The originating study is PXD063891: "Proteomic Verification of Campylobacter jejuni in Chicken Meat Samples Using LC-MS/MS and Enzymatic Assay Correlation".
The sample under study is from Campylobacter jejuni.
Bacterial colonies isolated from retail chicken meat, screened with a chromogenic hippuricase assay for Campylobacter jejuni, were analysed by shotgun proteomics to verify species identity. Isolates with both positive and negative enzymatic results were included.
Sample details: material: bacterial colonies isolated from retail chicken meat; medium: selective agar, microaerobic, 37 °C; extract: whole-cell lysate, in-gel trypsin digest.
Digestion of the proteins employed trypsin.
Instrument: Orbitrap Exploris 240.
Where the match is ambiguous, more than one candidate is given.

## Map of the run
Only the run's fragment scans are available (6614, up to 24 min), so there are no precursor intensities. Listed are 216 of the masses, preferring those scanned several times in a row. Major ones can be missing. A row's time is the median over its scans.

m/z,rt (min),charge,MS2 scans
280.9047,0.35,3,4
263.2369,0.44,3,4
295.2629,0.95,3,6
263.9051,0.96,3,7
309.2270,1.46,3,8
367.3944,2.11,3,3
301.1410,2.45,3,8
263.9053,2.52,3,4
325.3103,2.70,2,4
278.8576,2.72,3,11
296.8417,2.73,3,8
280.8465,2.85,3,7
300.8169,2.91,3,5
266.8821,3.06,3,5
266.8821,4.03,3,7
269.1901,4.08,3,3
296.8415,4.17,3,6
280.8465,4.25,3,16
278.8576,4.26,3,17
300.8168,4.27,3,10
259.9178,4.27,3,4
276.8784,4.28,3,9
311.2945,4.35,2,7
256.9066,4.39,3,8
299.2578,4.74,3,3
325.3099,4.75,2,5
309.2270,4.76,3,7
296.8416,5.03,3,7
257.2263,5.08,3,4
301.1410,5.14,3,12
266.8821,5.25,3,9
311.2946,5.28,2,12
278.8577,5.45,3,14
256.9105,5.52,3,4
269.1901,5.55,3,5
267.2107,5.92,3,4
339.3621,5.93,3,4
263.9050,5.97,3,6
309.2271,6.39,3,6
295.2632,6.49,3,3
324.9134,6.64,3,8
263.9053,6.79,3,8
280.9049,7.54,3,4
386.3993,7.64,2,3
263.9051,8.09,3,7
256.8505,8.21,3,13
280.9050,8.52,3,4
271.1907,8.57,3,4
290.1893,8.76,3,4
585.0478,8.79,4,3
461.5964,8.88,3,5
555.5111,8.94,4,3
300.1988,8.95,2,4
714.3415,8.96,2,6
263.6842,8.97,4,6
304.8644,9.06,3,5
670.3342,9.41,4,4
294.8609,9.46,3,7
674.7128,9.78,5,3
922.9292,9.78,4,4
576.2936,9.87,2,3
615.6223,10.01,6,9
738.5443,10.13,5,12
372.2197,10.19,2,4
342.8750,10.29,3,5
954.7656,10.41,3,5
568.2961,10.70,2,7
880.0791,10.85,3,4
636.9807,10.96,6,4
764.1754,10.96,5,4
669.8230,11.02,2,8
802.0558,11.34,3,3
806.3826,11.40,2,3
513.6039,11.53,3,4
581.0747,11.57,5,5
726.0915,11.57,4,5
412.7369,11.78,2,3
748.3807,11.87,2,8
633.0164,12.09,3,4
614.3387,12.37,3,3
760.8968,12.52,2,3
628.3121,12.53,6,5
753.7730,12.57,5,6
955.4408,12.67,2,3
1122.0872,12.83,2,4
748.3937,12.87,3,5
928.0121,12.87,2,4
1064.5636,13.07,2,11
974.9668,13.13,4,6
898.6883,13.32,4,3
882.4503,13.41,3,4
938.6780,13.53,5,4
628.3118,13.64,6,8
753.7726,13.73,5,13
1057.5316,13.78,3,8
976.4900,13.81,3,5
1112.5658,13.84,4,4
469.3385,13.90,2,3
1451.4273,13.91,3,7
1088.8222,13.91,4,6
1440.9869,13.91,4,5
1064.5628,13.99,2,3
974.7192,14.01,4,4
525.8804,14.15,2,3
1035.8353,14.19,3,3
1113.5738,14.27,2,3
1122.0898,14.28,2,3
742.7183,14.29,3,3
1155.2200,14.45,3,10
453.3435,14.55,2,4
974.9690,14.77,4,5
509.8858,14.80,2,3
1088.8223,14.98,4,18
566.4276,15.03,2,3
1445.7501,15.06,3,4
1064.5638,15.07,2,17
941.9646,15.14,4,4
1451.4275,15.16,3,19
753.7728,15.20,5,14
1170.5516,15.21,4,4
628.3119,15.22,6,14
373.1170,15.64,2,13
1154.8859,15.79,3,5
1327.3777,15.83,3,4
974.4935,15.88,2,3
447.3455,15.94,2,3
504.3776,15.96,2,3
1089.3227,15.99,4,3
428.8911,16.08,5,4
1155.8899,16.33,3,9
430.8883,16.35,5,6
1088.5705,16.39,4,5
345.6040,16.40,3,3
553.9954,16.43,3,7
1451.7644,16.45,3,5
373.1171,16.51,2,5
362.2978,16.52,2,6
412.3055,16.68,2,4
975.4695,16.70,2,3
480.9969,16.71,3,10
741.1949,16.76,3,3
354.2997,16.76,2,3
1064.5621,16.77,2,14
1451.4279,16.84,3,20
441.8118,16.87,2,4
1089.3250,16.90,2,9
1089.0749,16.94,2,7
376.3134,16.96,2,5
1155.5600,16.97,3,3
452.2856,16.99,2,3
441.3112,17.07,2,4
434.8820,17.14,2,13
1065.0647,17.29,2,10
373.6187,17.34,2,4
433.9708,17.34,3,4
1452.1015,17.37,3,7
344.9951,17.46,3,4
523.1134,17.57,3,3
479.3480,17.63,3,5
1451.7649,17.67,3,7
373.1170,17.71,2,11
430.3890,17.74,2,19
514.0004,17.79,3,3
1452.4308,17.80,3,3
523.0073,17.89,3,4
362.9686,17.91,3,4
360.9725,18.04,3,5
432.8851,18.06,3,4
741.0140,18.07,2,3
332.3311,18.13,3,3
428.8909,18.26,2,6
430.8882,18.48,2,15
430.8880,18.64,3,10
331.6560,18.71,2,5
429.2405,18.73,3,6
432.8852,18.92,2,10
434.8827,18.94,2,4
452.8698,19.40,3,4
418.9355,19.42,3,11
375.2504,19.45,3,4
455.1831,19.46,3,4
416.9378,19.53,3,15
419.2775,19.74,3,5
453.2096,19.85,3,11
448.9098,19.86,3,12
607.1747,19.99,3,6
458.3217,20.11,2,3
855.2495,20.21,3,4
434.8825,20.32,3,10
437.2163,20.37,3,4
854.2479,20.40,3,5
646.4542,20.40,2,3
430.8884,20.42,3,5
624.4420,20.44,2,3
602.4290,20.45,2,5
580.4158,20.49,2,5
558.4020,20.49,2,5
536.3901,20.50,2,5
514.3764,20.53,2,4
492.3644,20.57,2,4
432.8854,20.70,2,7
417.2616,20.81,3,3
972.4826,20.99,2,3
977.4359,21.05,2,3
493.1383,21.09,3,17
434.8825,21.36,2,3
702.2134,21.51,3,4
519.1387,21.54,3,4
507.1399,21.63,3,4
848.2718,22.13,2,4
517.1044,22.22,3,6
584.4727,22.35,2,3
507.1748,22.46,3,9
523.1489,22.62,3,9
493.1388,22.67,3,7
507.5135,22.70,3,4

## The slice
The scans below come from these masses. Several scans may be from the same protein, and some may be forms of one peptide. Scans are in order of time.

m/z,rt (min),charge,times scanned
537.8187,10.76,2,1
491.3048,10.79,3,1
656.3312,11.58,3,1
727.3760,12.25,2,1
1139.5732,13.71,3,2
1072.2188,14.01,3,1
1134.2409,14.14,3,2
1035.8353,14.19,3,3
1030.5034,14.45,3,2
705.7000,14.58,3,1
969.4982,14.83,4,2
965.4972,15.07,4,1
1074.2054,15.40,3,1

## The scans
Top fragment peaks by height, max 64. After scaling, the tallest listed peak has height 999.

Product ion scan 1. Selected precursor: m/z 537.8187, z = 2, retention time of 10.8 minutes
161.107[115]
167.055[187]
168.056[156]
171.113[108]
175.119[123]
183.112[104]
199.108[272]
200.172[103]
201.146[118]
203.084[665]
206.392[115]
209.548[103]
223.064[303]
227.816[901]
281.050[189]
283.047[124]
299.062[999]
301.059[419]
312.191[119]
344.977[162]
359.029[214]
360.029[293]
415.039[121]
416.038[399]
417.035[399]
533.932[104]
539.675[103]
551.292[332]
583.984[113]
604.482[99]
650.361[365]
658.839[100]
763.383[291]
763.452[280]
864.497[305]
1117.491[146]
Peptide: IPTIVAAAYR [fairly high, 90%]
Source protein: GltA (gltA, A7KRX4)
Peak identities:
650.361 → y6
551.292 → y5
864.497 → y8
763.452 → y7
175.119 → y1
312.191 → b3

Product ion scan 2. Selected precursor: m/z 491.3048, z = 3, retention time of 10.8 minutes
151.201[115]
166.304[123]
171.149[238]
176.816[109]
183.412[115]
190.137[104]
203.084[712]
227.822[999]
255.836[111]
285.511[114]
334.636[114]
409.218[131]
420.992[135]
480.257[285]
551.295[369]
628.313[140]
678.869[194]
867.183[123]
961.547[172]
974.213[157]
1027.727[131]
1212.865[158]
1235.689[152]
Peptide: VVAKIPTIVAAAYR [fairly high, 90%]
Source protein: GltA (gltA, A7KRX4)
Peak identities:
551.295 → y5
480.257 → y4
171.149 → a2
961.547 → y9
409.218 → y3

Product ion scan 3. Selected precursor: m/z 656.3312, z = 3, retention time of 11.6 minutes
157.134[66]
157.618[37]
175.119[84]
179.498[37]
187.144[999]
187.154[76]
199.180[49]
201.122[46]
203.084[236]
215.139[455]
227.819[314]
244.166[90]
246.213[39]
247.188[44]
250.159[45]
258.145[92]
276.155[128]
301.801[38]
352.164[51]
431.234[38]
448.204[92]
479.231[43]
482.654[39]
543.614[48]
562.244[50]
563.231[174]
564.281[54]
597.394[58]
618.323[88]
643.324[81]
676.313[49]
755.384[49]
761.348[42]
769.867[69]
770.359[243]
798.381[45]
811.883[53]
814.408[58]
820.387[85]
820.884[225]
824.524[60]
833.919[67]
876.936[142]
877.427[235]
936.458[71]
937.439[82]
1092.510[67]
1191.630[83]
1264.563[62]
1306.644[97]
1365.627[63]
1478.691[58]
Peptide: TLITPSRFDNFLNGDEK [fairly high, 90%]
Source protein: Cytochrome-c peroxidase (F2N06_02530, A0A698FDE2)
Peak identities:
187.144 → a2
215.139 → b2
876.936 → y15^2+
276.155 → y2
258.145 → y2-H2O
448.204 → y4
820.387 → y14^2+
936.458 → y8
769.867 → y13^2+
811.883 → y14-NH3^2+
562.244 → y5
761.348 → y13-NH3^2+

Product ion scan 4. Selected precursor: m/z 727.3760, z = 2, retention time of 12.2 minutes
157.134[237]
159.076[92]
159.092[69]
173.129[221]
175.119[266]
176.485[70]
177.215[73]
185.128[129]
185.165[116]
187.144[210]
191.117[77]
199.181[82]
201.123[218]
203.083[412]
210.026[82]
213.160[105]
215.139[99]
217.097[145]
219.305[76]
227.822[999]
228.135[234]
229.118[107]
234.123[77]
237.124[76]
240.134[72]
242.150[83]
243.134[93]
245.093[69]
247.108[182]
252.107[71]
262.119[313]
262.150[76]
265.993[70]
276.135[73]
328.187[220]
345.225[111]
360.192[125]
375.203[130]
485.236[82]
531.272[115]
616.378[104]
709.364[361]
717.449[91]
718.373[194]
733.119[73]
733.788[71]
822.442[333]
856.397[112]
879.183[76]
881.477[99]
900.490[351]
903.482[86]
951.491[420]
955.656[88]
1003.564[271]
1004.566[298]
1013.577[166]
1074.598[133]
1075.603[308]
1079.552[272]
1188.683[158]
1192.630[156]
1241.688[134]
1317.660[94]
Peptide: FNLQELGNIYSR [high, 99%]
Source protein: O-acetylhomoserine aminocarboxypropyltransferase/cysteine synthase (YO79_08040, A0A5T0CFV2)
Peak identities:
951.491 → y8
709.364 → y6
822.442 → y7
262.119 → b2
1079.552 → y9
175.119 → y1
718.373 → p-H2O^2+
1192.630 → y10
375.203 → b3
531.272 → y9-H2O^2+
485.236 → internal NLQE
234.123 → a2
262.150 → y2
245.093 → b2-NH3

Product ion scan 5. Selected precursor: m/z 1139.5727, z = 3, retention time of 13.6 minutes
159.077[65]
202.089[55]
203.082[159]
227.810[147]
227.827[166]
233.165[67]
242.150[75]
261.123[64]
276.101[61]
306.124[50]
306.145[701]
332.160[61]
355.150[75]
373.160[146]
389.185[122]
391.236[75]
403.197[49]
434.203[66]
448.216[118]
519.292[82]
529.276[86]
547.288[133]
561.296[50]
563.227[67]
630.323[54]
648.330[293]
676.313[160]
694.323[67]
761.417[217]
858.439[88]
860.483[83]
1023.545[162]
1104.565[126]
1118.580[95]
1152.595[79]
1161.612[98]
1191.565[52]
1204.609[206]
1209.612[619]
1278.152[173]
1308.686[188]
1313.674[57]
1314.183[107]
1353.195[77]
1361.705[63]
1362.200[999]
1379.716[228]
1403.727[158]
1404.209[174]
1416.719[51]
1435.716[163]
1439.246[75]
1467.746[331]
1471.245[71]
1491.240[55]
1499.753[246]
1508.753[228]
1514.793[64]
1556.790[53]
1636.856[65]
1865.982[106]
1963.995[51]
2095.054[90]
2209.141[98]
Peptide: TGFIGAM[+15.9949]PAFSILNDTQKEAVGEYVISLSRGE [high, 99%]
Source protein: Cytochrome c oxidase subunit III (F2N15_03825, A0A6C7UJJ1)
Peak identities:
1362.200 → y25^2+
306.145 → b3
1209.612 → b12
1467.746 → y28-CH4SO^2+
648.330 → y6
1499.753 → y28^2+
1379.716 → y13
1508.753 → y14
761.417 → y7
1204.609 → y22^2+
1308.686 → y12
1278.152 → y23^2+
1435.716 → y26^2+
1023.545 → y9
676.313 → b7-H2O
1403.727 → y26-CH4SO^2+
547.288 → b6
1104.565 → b21^2+
389.185 → internal IGAM[+15.9949]
448.216 → y4
1314.183 → y24^2+ isotope
1865.982 → y17
2095.054 → y19
529.276 → b6-H2O
860.483 → y8
519.292 → a6
1152.595 → y10
1353.195 → y25-H2O^2+
242.150 → internal IGA
1439.246 → y27-CH4SO^2+
1471.245 → y27^2+
694.323 → b7
1636.856 → y15
159.077 → b2
1361.705 → y13-H2O
276.101 → internal GAM[+15.9949]
1313.674 → y24^2+
1491.240 → y28-NH3^2+
630.323 → y6-H2O
1963.995 → y18-NH3
561.296 → y5
403.197 → internal PAFS

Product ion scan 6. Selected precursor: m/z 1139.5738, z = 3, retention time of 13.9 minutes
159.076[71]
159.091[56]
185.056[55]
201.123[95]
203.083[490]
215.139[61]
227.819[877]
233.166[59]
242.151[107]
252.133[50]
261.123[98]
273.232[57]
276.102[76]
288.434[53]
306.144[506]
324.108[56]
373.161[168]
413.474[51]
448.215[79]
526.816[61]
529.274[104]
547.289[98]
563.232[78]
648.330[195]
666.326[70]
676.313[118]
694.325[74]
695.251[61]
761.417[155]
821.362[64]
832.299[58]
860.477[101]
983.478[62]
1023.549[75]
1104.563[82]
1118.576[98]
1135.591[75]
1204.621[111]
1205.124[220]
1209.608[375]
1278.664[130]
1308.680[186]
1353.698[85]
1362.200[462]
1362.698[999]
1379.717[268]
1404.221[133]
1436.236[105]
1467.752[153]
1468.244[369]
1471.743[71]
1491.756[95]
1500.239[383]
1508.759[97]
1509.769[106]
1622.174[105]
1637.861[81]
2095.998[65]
Same precursor as scan 5 and at about the same time. Shared peaks include scan 5's y7, y8, y9, y12, y13, y14, y22^2+ and y25^2+.
Peptide: TGFIGAM[+15.9949]PAFSILNDTQKEAVGEYVISLSRGE [fairly high, 90%]
Source protein: Cytochrome c oxidase subunit III (F2N15_03825, A0A6C7UJJ1)
Peak identities:
1362.698 → y13-NH3
306.144 → b3
1362.200 → y25^2+
1209.608 → b12
1379.717 → y13
1205.124 → y22^2+ isotope
648.330 → y6
1308.680 → y12
761.417 → y7
676.313 → b7-H2O
1204.621 → y22^2+
242.151 → internal IGA
1509.769 → y14 isotope
529.274 → b6-H2O
860.477 → y8
547.289 → b6
1508.759 → y14
201.123 → internal SI
1353.698 → y25-NH3^2+
1104.563 → b21^2+
448.215 → y4
276.102 → internal GAM[+15.9949]
1023.549 → y9
694.325 → b7
159.076 → b2
666.326 → a7

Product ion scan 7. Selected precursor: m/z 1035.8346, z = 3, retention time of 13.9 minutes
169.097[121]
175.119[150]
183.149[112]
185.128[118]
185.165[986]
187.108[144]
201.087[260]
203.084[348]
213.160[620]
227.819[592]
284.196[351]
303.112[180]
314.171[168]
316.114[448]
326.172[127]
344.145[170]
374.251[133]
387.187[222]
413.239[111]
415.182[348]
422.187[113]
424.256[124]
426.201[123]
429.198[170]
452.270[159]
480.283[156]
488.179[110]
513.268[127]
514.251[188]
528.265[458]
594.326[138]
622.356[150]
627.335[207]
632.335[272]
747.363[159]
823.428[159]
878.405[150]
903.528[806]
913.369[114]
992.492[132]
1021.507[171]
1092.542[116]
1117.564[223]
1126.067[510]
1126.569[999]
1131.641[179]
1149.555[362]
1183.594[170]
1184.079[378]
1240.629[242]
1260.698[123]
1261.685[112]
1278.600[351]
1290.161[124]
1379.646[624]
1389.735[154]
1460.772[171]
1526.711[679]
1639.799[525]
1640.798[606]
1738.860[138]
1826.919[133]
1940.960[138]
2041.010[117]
Peptide: GMNFPGGEM[+15.9949]PAAADLGIAEEDIPAIAAYVAK [fairly high, 85%]
Source protein: Cytochrome c oxidase subunit III (F2N15_03825, A0A6C7UJJ1)
Peak identities:
903.528 → y9
303.112 → b3
1131.641 → y11
1460.772 → y14
452.270 → y9^2+
480.283 → y4
1389.735 → y13
622.356 → y6
1260.698 → y12

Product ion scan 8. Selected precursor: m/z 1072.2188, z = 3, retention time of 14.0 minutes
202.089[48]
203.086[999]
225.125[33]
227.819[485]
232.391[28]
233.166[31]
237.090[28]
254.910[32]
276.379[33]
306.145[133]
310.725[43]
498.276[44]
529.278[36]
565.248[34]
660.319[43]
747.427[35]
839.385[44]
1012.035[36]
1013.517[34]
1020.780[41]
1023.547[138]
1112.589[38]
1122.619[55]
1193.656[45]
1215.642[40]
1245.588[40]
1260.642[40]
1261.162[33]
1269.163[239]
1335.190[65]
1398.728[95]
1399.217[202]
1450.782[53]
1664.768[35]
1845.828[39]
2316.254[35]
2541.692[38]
Peptide: TGFIGAMPAFSILNDTQKEAVGEYVISLSR [low, 60%]
Source protein: Cytochrome c oxidase subunit III (F2N15_03825, A0A6C7UJJ1), if the peptide is right
Peak identities:
1269.163 → y23^2+
1023.547 → y9
306.145 → b3
1398.728 → y26^2+
1122.619 → y10
1450.782 → y13
1193.656 → y11
660.319 → b7-H2O
1260.642 → y23-NH3^2+
529.278 → b6-H2O

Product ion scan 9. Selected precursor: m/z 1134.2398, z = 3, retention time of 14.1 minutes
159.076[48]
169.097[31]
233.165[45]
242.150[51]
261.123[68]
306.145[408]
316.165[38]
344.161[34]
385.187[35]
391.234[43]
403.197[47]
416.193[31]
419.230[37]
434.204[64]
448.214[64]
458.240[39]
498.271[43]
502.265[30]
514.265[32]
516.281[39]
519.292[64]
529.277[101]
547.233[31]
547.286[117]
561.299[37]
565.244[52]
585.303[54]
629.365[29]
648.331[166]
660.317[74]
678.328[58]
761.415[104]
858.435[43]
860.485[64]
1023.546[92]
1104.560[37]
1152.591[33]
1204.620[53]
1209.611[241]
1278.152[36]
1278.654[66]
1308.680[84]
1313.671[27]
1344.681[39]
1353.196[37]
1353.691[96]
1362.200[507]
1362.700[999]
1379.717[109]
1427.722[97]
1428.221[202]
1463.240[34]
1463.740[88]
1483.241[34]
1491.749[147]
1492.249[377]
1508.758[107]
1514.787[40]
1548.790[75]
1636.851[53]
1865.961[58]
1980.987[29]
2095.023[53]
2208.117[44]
Relative to scan 5, the neutral mass is about 16.00 Da lighter. Recurring here: that scan's y14, y15, y17, y19, y22^2+, y23^2+, y24^2+ and y25^2+. Moved by the same mass, divided by the ion's charge: scan 5's b7 to 678.328, y26^2+ to 1427.722, y27^2+ to 1463.240, y28^2+ to 1491.749.
Peptide: TGFIGAMPAFSILNDTQKEAVGEYVISLSRGE [high, 99%]
Source protein: Cytochrome c oxidase subunit III (F2N15_03825, A0A6C7UJJ1)
Peak identities:
1362.700 → y13-NH3
1362.200 → y25^2+
306.145 → b3
1492.249 → y28^2+ isotope
1209.611 → y11
1428.221 → y26^2+ isotope
648.331 → y6
1491.749 → y28^2+
547.286 → b6
1379.717 → y13
1508.758 → y14
761.415 → y7
529.277 → b6-H2O
1427.722 → y26^2+
1353.691 → y25-NH3^2+
1023.546 → y9
1463.740 → y27^2+ isotope
1308.680 → y12
660.317 → b7-H2O
1278.654 → y23^2+ isotope
519.292 → a6
860.485 → y8
448.214 → y4
678.328 → b7
1865.961 → y17
1204.620 → y22^2+
1636.851 → y15
2095.023 → y19
242.150 → internal IGA
159.076 → b2
403.197 → internal PAFS
2208.117 → y20
391.234 → a4
458.240 → b5-H2O
516.281 → internal PAFSI
316.165 → internal PAF
561.299 → y5
1104.560 → y20^2+
1353.196 → y25-H2O^2+
419.230 → b4
1278.152 → y23^2+
1483.241 → y28-NH3^2+
1463.240 → y27^2+
1152.591 → y10
169.097 → internal PA
1980.987 → y18
629.365 → internal PAFSIL
1313.671 → y24^2+

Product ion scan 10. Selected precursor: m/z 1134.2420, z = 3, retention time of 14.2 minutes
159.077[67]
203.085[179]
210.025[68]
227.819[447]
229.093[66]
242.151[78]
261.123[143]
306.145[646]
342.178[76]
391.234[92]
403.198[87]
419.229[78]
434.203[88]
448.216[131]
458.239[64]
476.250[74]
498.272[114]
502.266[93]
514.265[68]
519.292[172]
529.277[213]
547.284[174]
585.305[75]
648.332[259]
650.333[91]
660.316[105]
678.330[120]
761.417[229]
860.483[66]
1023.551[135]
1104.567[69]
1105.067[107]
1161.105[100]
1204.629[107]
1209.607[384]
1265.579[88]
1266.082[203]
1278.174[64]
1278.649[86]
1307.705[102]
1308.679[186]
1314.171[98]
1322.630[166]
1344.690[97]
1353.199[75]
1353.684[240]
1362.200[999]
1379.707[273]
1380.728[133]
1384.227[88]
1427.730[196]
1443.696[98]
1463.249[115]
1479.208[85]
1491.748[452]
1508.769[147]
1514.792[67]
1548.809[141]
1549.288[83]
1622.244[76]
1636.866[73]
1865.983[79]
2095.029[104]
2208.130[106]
Same precursor as scan 9 and at about the same time. The peaks in common include scan 9's y20, y20^2+, y22^2+, y23^2+, y25^2+, y26^2+, y27^2+ and y28^2+.
Peptide: TGFIGAMPAFSILNDTQKEAVGEYVISLSRGE [high, 99%]
Source protein: Cytochrome c oxidase subunit III (F2N15_03825, A0A6C7UJJ1)
Peak identities:
1362.200 → y25^2+
306.145 → b3
1491.748 → y28^2+
1209.607 → y11
1379.707 → y13
648.332 → y6
1353.684 → y25-NH3^2+
761.417 → y7
529.277 → b6-H2O
1427.730 → y26^2+
1308.679 → y12
203.085 → internal AM
547.284 → b6
519.292 → a6
1508.769 → y14
1023.551 → y9
448.216 → y4
678.330 → b7
1463.249 → y27^2+
1105.067 → y20^2+ isotope
1204.629 → y22^2+
2208.130 → y20
660.316 → b7-H2O
2095.029 → y19
1161.105 → y21^2+
391.234 → a4
650.333 → a7
403.198 → internal PAFS
1865.983 → y17
419.229 → b4
242.151 → internal IGA
1353.199 → y25-H2O^2+
476.250 → b5
1636.866 → y15
1104.567 → y20^2+
159.077 → b2
860.483 → y8
458.239 → b5-H2O
1278.174 → y23^2+

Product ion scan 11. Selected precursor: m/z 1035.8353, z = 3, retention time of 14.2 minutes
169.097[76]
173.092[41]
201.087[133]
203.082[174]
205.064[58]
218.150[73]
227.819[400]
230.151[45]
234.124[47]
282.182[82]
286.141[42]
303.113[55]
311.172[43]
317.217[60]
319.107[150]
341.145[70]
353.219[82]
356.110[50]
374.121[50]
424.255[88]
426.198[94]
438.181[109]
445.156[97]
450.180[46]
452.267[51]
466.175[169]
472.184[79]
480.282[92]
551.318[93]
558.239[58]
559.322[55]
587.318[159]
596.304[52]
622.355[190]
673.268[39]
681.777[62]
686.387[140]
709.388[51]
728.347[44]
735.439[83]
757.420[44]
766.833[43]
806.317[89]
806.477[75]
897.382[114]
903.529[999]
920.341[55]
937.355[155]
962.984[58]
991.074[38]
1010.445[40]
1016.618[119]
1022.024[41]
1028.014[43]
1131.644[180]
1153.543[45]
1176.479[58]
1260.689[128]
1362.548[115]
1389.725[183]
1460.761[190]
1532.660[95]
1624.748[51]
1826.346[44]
The same precursor as scan 7 and at about the same time. A modification may sit on another residue here, which would move the fragments between the two sites. Recurring here: that scan's y4, y6, y9, y9^2+, y11, y12, y13 and y14.
Peptide: GM[+15.9949]NFPGGEMPAAADLGIAEEDIPAIAAYVAK [high, 98%]
Source protein: Cytochrome c oxidase subunit III (F2N15_03825, A0A6C7UJJ1)
Peak identities:
903.529 → y9
1460.761 → y14
622.355 → y6
1389.725 → y13
1131.644 → y11
466.175 → b4
587.318 → internal PAIAAY
937.355 → b9
319.107 → b3
201.087 → internal AE
1260.689 → y12
1016.618 → y10
1362.548 → b14
438.181 → a4
445.156 → internal AEED
1532.660 → b16
426.198 → internal PAAAD
551.318 → y5
480.282 → y4
806.317 → b8
424.255 → internal PAIAA
735.439 → y7
353.219 → internal PAIA
282.182 → internal IPA
472.184 → internal PGGEM
169.097 → internal PA
806.477 → y8
218.150 → y2
341.145 → internal PGGE
317.217 → y3
1176.479 → b12
205.064 → b2
452.267 → y9^2+
356.110 → internal EED-H2O
374.121 → internal EED
311.172 → internal PAAA
286.141 → internal DLG
173.092 → internal AE-CO

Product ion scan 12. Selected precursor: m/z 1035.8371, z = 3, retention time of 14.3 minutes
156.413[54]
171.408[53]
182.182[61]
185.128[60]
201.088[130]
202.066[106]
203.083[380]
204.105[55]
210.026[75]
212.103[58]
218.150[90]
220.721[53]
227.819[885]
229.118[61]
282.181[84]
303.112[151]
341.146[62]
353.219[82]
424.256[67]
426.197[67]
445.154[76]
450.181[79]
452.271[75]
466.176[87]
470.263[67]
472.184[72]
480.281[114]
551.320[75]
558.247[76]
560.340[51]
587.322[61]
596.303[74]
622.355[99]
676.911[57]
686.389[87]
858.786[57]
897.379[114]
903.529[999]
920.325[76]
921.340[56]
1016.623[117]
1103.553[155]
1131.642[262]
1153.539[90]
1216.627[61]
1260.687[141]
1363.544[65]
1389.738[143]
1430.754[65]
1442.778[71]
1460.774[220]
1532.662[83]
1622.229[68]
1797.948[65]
The same precursor as scan 11 and at about the same time. A modification may sit on another residue here, which would move the fragments between the two sites. Recurring here: that scan's y6, y9, y9^2+, y10, y11, y12, y13 and y14.
Peptide: GMNFPGGEM[+15.9949]PAAADLGIAEEDIPAIAAYVAK [fairly high, 85%]
Source protein: Cytochrome c oxidase subunit III (F2N15_03825, A0A6C7UJJ1)
Peak identities:
903.529 → y9
1131.642 → y11
1460.774 → y14
303.112 → b3
1389.738 → y13
1260.687 → y12
201.088 → internal AE
1016.623 → y10
480.281 → y4
622.355 → y6
218.150 → y2
282.181 → internal IPA
1532.662 → b16
353.219 → internal PAIA
450.181 → b4
445.154 → internal AEED
920.325 → b9-NH3
551.320 → y5
452.271 → y9^2+
426.197 → internal PAAAD
424.256 → internal PAIAA
341.146 → internal PGGE
587.322 → internal PAIAAY
229.118 → internal DL
185.128 → internal IA
212.103 → internal PGG

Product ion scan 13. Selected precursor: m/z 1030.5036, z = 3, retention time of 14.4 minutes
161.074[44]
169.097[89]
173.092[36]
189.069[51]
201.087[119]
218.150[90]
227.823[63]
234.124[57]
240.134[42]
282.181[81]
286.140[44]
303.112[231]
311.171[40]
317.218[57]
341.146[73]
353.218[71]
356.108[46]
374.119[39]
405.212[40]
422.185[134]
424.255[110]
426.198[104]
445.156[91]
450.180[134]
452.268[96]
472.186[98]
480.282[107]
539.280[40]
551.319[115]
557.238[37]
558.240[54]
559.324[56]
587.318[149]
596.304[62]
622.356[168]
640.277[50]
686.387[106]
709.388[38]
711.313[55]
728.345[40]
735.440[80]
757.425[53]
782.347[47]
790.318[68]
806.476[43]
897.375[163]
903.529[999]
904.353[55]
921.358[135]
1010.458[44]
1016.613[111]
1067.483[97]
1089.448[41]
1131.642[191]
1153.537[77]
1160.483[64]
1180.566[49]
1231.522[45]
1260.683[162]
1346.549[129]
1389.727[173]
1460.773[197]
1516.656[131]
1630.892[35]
Compared with scan 7, this peptide measures about 15.99 Da lighter. Recurring here: scan 7's y4, y6, y9, y9^2+, y11, y12, y13 and y14.
Peptide: GMNFPGGEMPAAADLGIAEEDIPAIAAYVAK [high, 99%]
Source protein: Cytochrome c oxidase subunit III (F2N15_03825, A0A6C7UJJ1)
Peak identities:
903.529 → y9
303.112 → b3
1460.773 → y14
1131.642 → y11
1389.727 → y13
622.356 → y6
1260.683 → y12
587.318 → internal PAIAAY
921.358 → b9
422.185 → a4
450.180 → b4
1516.656 → b16
1346.549 → b14
201.087 → internal AE
551.319 → y5
1016.613 → y10
424.255 → internal PAIAA
480.282 → y4
426.198 → internal PAAAD
472.186 → internal PGGEM
452.268 → y9^2+
445.156 → internal AEED
218.150 → y2
169.097 → internal PA
282.181 → internal IPA
735.440 → y7
341.146 → internal PGGE
353.218 → internal PAIA
790.318 → b8
1160.483 → b12
317.218 → y3
189.069 → b2
356.108 → internal EED-H2O
1231.522 → b13
286.140 → internal DLG
161.074 → a2
806.476 → y8
240.134 → internal PAA
1089.448 → b11
311.171 → internal PAAA
405.212 → internal AAYV
539.280 → internal PAAADL
374.119 → internal EED
173.092 → internal AE-CO

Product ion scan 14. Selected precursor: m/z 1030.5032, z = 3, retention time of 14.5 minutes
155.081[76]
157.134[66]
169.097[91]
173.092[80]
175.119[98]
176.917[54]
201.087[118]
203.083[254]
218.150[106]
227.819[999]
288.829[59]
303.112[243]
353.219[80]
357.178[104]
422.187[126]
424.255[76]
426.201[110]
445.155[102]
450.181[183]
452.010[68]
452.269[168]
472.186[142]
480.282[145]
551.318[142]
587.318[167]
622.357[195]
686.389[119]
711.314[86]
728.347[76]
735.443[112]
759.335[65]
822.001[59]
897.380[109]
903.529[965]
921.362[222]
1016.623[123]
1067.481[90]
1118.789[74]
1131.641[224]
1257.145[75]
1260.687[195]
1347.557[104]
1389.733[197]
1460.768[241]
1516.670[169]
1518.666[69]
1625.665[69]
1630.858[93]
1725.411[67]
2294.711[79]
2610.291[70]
Same precursor as scan 13 and at about the same time. The peaks in common include scan 13's y7, y9, y9^2+, y10, y11, y12, y13 and y14.
Peptide: GMNFPGGEMPAAADLGIAEEDIPAIAAYVAK [high, 99%]
Source protein: Cytochrome c oxidase subunit III (F2N15_03825, A0A6C7UJJ1)
Peak identities:
903.529 → y9
303.112 → b3
1460.768 → y14
1131.641 → y11
921.362 → b9
1389.733 → y13
622.357 → y6
1260.687 → y12
450.181 → b4
1516.670 → b16
452.269 → y9^2+
587.318 → internal PAIAAY
480.282 → y4
551.318 → y5
472.186 → internal PGGEM
422.187 → a4
1016.623 → y10
201.087 → internal AE
735.443 → y7
426.201 → internal PAAAD
218.150 → y2
357.178 → internal ADLG
445.155 → internal AEED
1630.858 → y16
169.097 → internal PA
353.219 → internal PAIA
173.092 → internal AE-CO
424.255 → internal PAIAA
155.081 → internal PG

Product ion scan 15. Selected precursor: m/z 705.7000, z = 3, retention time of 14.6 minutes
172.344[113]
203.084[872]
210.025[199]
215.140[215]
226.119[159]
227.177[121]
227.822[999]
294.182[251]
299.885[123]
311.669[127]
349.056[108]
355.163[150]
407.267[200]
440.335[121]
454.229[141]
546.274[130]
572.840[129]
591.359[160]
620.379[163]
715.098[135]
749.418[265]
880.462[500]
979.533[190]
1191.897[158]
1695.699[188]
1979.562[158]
Peptide: LTIPQEFGSYVMENVLFK [fairly high, 90%]
Source protein: 2-methylcitrate dehydratase (prpD, A0A6C7UKW0)
Peak identities:
880.462 → y7
749.418 → y6
294.182 → y2
215.140 → b2
407.267 → y3
979.533 → y8
620.379 → y5
355.163 → internal PQE

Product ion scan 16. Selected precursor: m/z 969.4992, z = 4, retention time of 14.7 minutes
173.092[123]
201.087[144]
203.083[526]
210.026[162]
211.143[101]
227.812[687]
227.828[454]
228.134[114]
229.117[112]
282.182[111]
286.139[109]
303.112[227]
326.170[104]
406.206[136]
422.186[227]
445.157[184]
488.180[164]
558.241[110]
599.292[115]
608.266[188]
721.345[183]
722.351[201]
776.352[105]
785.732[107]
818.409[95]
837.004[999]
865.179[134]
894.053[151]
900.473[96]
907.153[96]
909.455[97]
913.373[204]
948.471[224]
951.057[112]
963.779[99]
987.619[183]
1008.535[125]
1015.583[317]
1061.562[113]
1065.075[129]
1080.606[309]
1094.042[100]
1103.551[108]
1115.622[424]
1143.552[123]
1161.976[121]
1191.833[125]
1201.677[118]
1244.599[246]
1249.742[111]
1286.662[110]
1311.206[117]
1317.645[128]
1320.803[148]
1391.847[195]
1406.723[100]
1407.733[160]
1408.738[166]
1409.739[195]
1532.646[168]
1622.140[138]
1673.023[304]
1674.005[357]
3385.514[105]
Compared with scan 12, the neutral mass is about 769.48 Da heavier. Shared peaks include scan 12's b3 and b16. Shifted by that mass: that scan's y2 to 987.619 (y9 here), y4 to 1249.742 (y11 here), y5 to 1320.803 (y12 here), y6 to 1391.847 (y13 here), y9 to 1673.023 (y16 here).
Peptide: GMNFPGGEM[+15.9949]PAAADLGIAEEDIPAIAAYVAKELSAIKK [fairly high, 85%]
Source protein: Cytochrome c oxidase subunit III (F2N15_03825, A0A6C7UJJ1)
Peak identities:
837.004 → y16^2+
1115.622 → y21^2+
1015.583 → y19^2+
1673.023 → y16
303.112 → b3
1391.847 → y13
445.157 → internal AEED
987.619 → y9
1532.646 → b16
488.180 → internal PGGEM[+15.9949]
1320.803 → y12
951.057 → y18^2+
282.182 → internal IPA
1249.742 → y11
286.139 → internal DLG
326.170 → internal DIP

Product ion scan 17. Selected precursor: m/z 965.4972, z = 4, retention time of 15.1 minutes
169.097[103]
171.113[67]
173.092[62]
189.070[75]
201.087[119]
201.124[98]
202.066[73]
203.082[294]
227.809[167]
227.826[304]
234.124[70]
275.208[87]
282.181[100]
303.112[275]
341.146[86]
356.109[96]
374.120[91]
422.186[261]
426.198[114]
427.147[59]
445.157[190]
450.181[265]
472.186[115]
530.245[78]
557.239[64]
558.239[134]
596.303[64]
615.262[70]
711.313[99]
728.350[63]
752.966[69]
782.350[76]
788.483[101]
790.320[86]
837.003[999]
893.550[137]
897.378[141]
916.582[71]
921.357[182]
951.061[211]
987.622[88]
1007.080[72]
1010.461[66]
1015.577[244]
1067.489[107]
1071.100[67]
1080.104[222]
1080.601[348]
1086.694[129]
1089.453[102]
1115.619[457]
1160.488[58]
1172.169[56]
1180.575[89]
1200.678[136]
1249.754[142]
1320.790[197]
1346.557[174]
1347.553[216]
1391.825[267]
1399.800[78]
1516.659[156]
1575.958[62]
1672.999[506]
Against scan 16, the neutral mass is about 16.01 Da lighter. Shared peaks include that scan's y11, y12, y13, y16, y16^2+, y18^2+, y19^2+ and y21^2+. Moved by the same mass: that scan's b16 to 1516.659.
Peptide: GMNFPGGEMPAAADLGIAEEDIPAIAAYVAKELSAIKK [high, 99%]
Source protein: Cytochrome c oxidase subunit III (F2N15_03825, A0A6C7UJJ1)
Peak identities:
837.003 → y16^2+
1672.999 → y16
1115.619 → y21^2+
1080.601 → y20^2+ isotope
303.112 → b3
1391.825 → y13
450.181 → b4
422.186 → a4
1015.577 → y19^2+
1080.104 → y20^2+
1347.553 → b14 isotope
951.061 → y18^2+
1320.790 → y12
445.157 → internal AEED
921.357 → b9
1346.557 → b14
1516.659 → b16
1249.754 → y11
893.550 → y17^2+
1200.678 → y23^2+
1086.694 → y10
201.087 → internal AE
472.186 → internal PGGEM
426.198 → internal PAAAD
169.097 → internal PA
1089.453 → b11
788.483 → y7
282.181 → internal IPA
201.124 → internal LS
356.109 → internal EED-H2O
374.120 → internal EED
987.622 → y9
275.208 → y2
341.146 → internal PGGE
790.320 → b8
189.070 → b2
1007.080 → y19-NH3^2+
916.582 → y8
752.966 → y14^2+
171.113 → internal LG
1071.100 → y20-H2O^2+
173.092 → internal AE-CO
1575.958 → y15
1160.488 → b12
1172.169 → y22^2+

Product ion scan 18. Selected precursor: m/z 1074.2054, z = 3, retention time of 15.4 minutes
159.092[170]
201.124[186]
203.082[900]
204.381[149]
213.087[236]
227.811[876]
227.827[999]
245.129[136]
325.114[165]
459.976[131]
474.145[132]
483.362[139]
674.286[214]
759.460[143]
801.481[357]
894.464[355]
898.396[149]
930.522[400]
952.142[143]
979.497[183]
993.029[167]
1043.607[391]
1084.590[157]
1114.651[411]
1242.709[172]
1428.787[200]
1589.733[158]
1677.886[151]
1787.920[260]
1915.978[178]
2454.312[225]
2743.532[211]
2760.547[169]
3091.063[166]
Peptide: NLGVDTDNLYISQPDFGEQALEIVETIAR [fairly high, 90%]
Source protein: Protein RecA (recA, A0A6F9MU62)
Peak identities:
1114.651 → y10
930.522 → y8
1043.607 → y9
801.481 → y7
894.464 → y16^2+
1787.920 → y16
1428.787 → y13
979.497 → y26^3+
1915.978 → y17
1242.709 → y11

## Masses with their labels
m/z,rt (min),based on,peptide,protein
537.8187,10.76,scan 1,IPTIVAAAYR,gltA
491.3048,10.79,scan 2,VVAKIPTIVAAAYR,gltA
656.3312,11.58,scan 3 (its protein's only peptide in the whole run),TLITPSRFDNFLNGDEK,Cytochrome-c peroxidase (A0A698FDE2) (rests on one peptide)
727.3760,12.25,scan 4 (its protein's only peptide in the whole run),FNLQELGNIYSR,O-acetylhomoserine aminocarboxypropyltransferase/cysteine synthase (A0A5T0CFV2) (rests on one peptide)
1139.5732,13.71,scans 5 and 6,TGFIGAM[+15.9949]PAFSILNDTQKEAVGEYVISLSRGE,Cytochrome c oxidase subunit III (A0A6C7UJJ1)
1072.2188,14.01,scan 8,TGFIGAMPAFSILNDTQKEAVGEYVISLSR (uncertain),"Cytochrome c oxidase subunit III (A0A6C7UJJ1), if the peptide is right"
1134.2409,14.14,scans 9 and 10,TGFIGAMPAFSILNDTQKEAVGEYVISLSRGE,Cytochrome c oxidase subunit III (A0A6C7UJJ1)
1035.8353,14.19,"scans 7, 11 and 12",GM[+15.9949]NFPGGEMPAAADLGIAEEDIPAIAAYVAK,Cytochrome c oxidase subunit III (A0A6C7UJJ1)
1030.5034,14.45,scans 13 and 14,GMNFPGGEMPAAADLGIAEEDIPAIAAYVAK,Cytochrome c oxidase subunit III (A0A6C7UJJ1)
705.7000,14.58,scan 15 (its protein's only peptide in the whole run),LTIPQEFGSYVMENVLFK,prpD (rests on one peptide)
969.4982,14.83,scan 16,GMNFPGGEM[+15.9949]PAAADLGIAEEDIPAIAAYVAKELSAIKK,Cytochrome c oxidase subunit III (A0A6C7UJJ1)
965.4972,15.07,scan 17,GMNFPGGEMPAAADLGIAEEDIPAIAAYVAKELSAIKK,Cytochrome c oxidase subunit III (A0A6C7UJJ1)
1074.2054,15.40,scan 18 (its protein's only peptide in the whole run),NLGVDTDNLYISQPDFGEQALEIVETIAR,recA (rests on one peptide)

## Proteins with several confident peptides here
- Scans 1 and 2: 2 peptides of GltA (gltA, A7KRX4). These scans cover residues 32-45 of its 104 residues.
- Scans 5, 6, 7, 9, 10, 11, 12, 13, 14, 16 and 17: 3 peptides of Cytochrome c oxidase subunit III (F2N15_03825, A0A6C7UJJ1). These scans cover residues 166-203 and 256-287 of its 287 residues. Scan 8 may belong here too.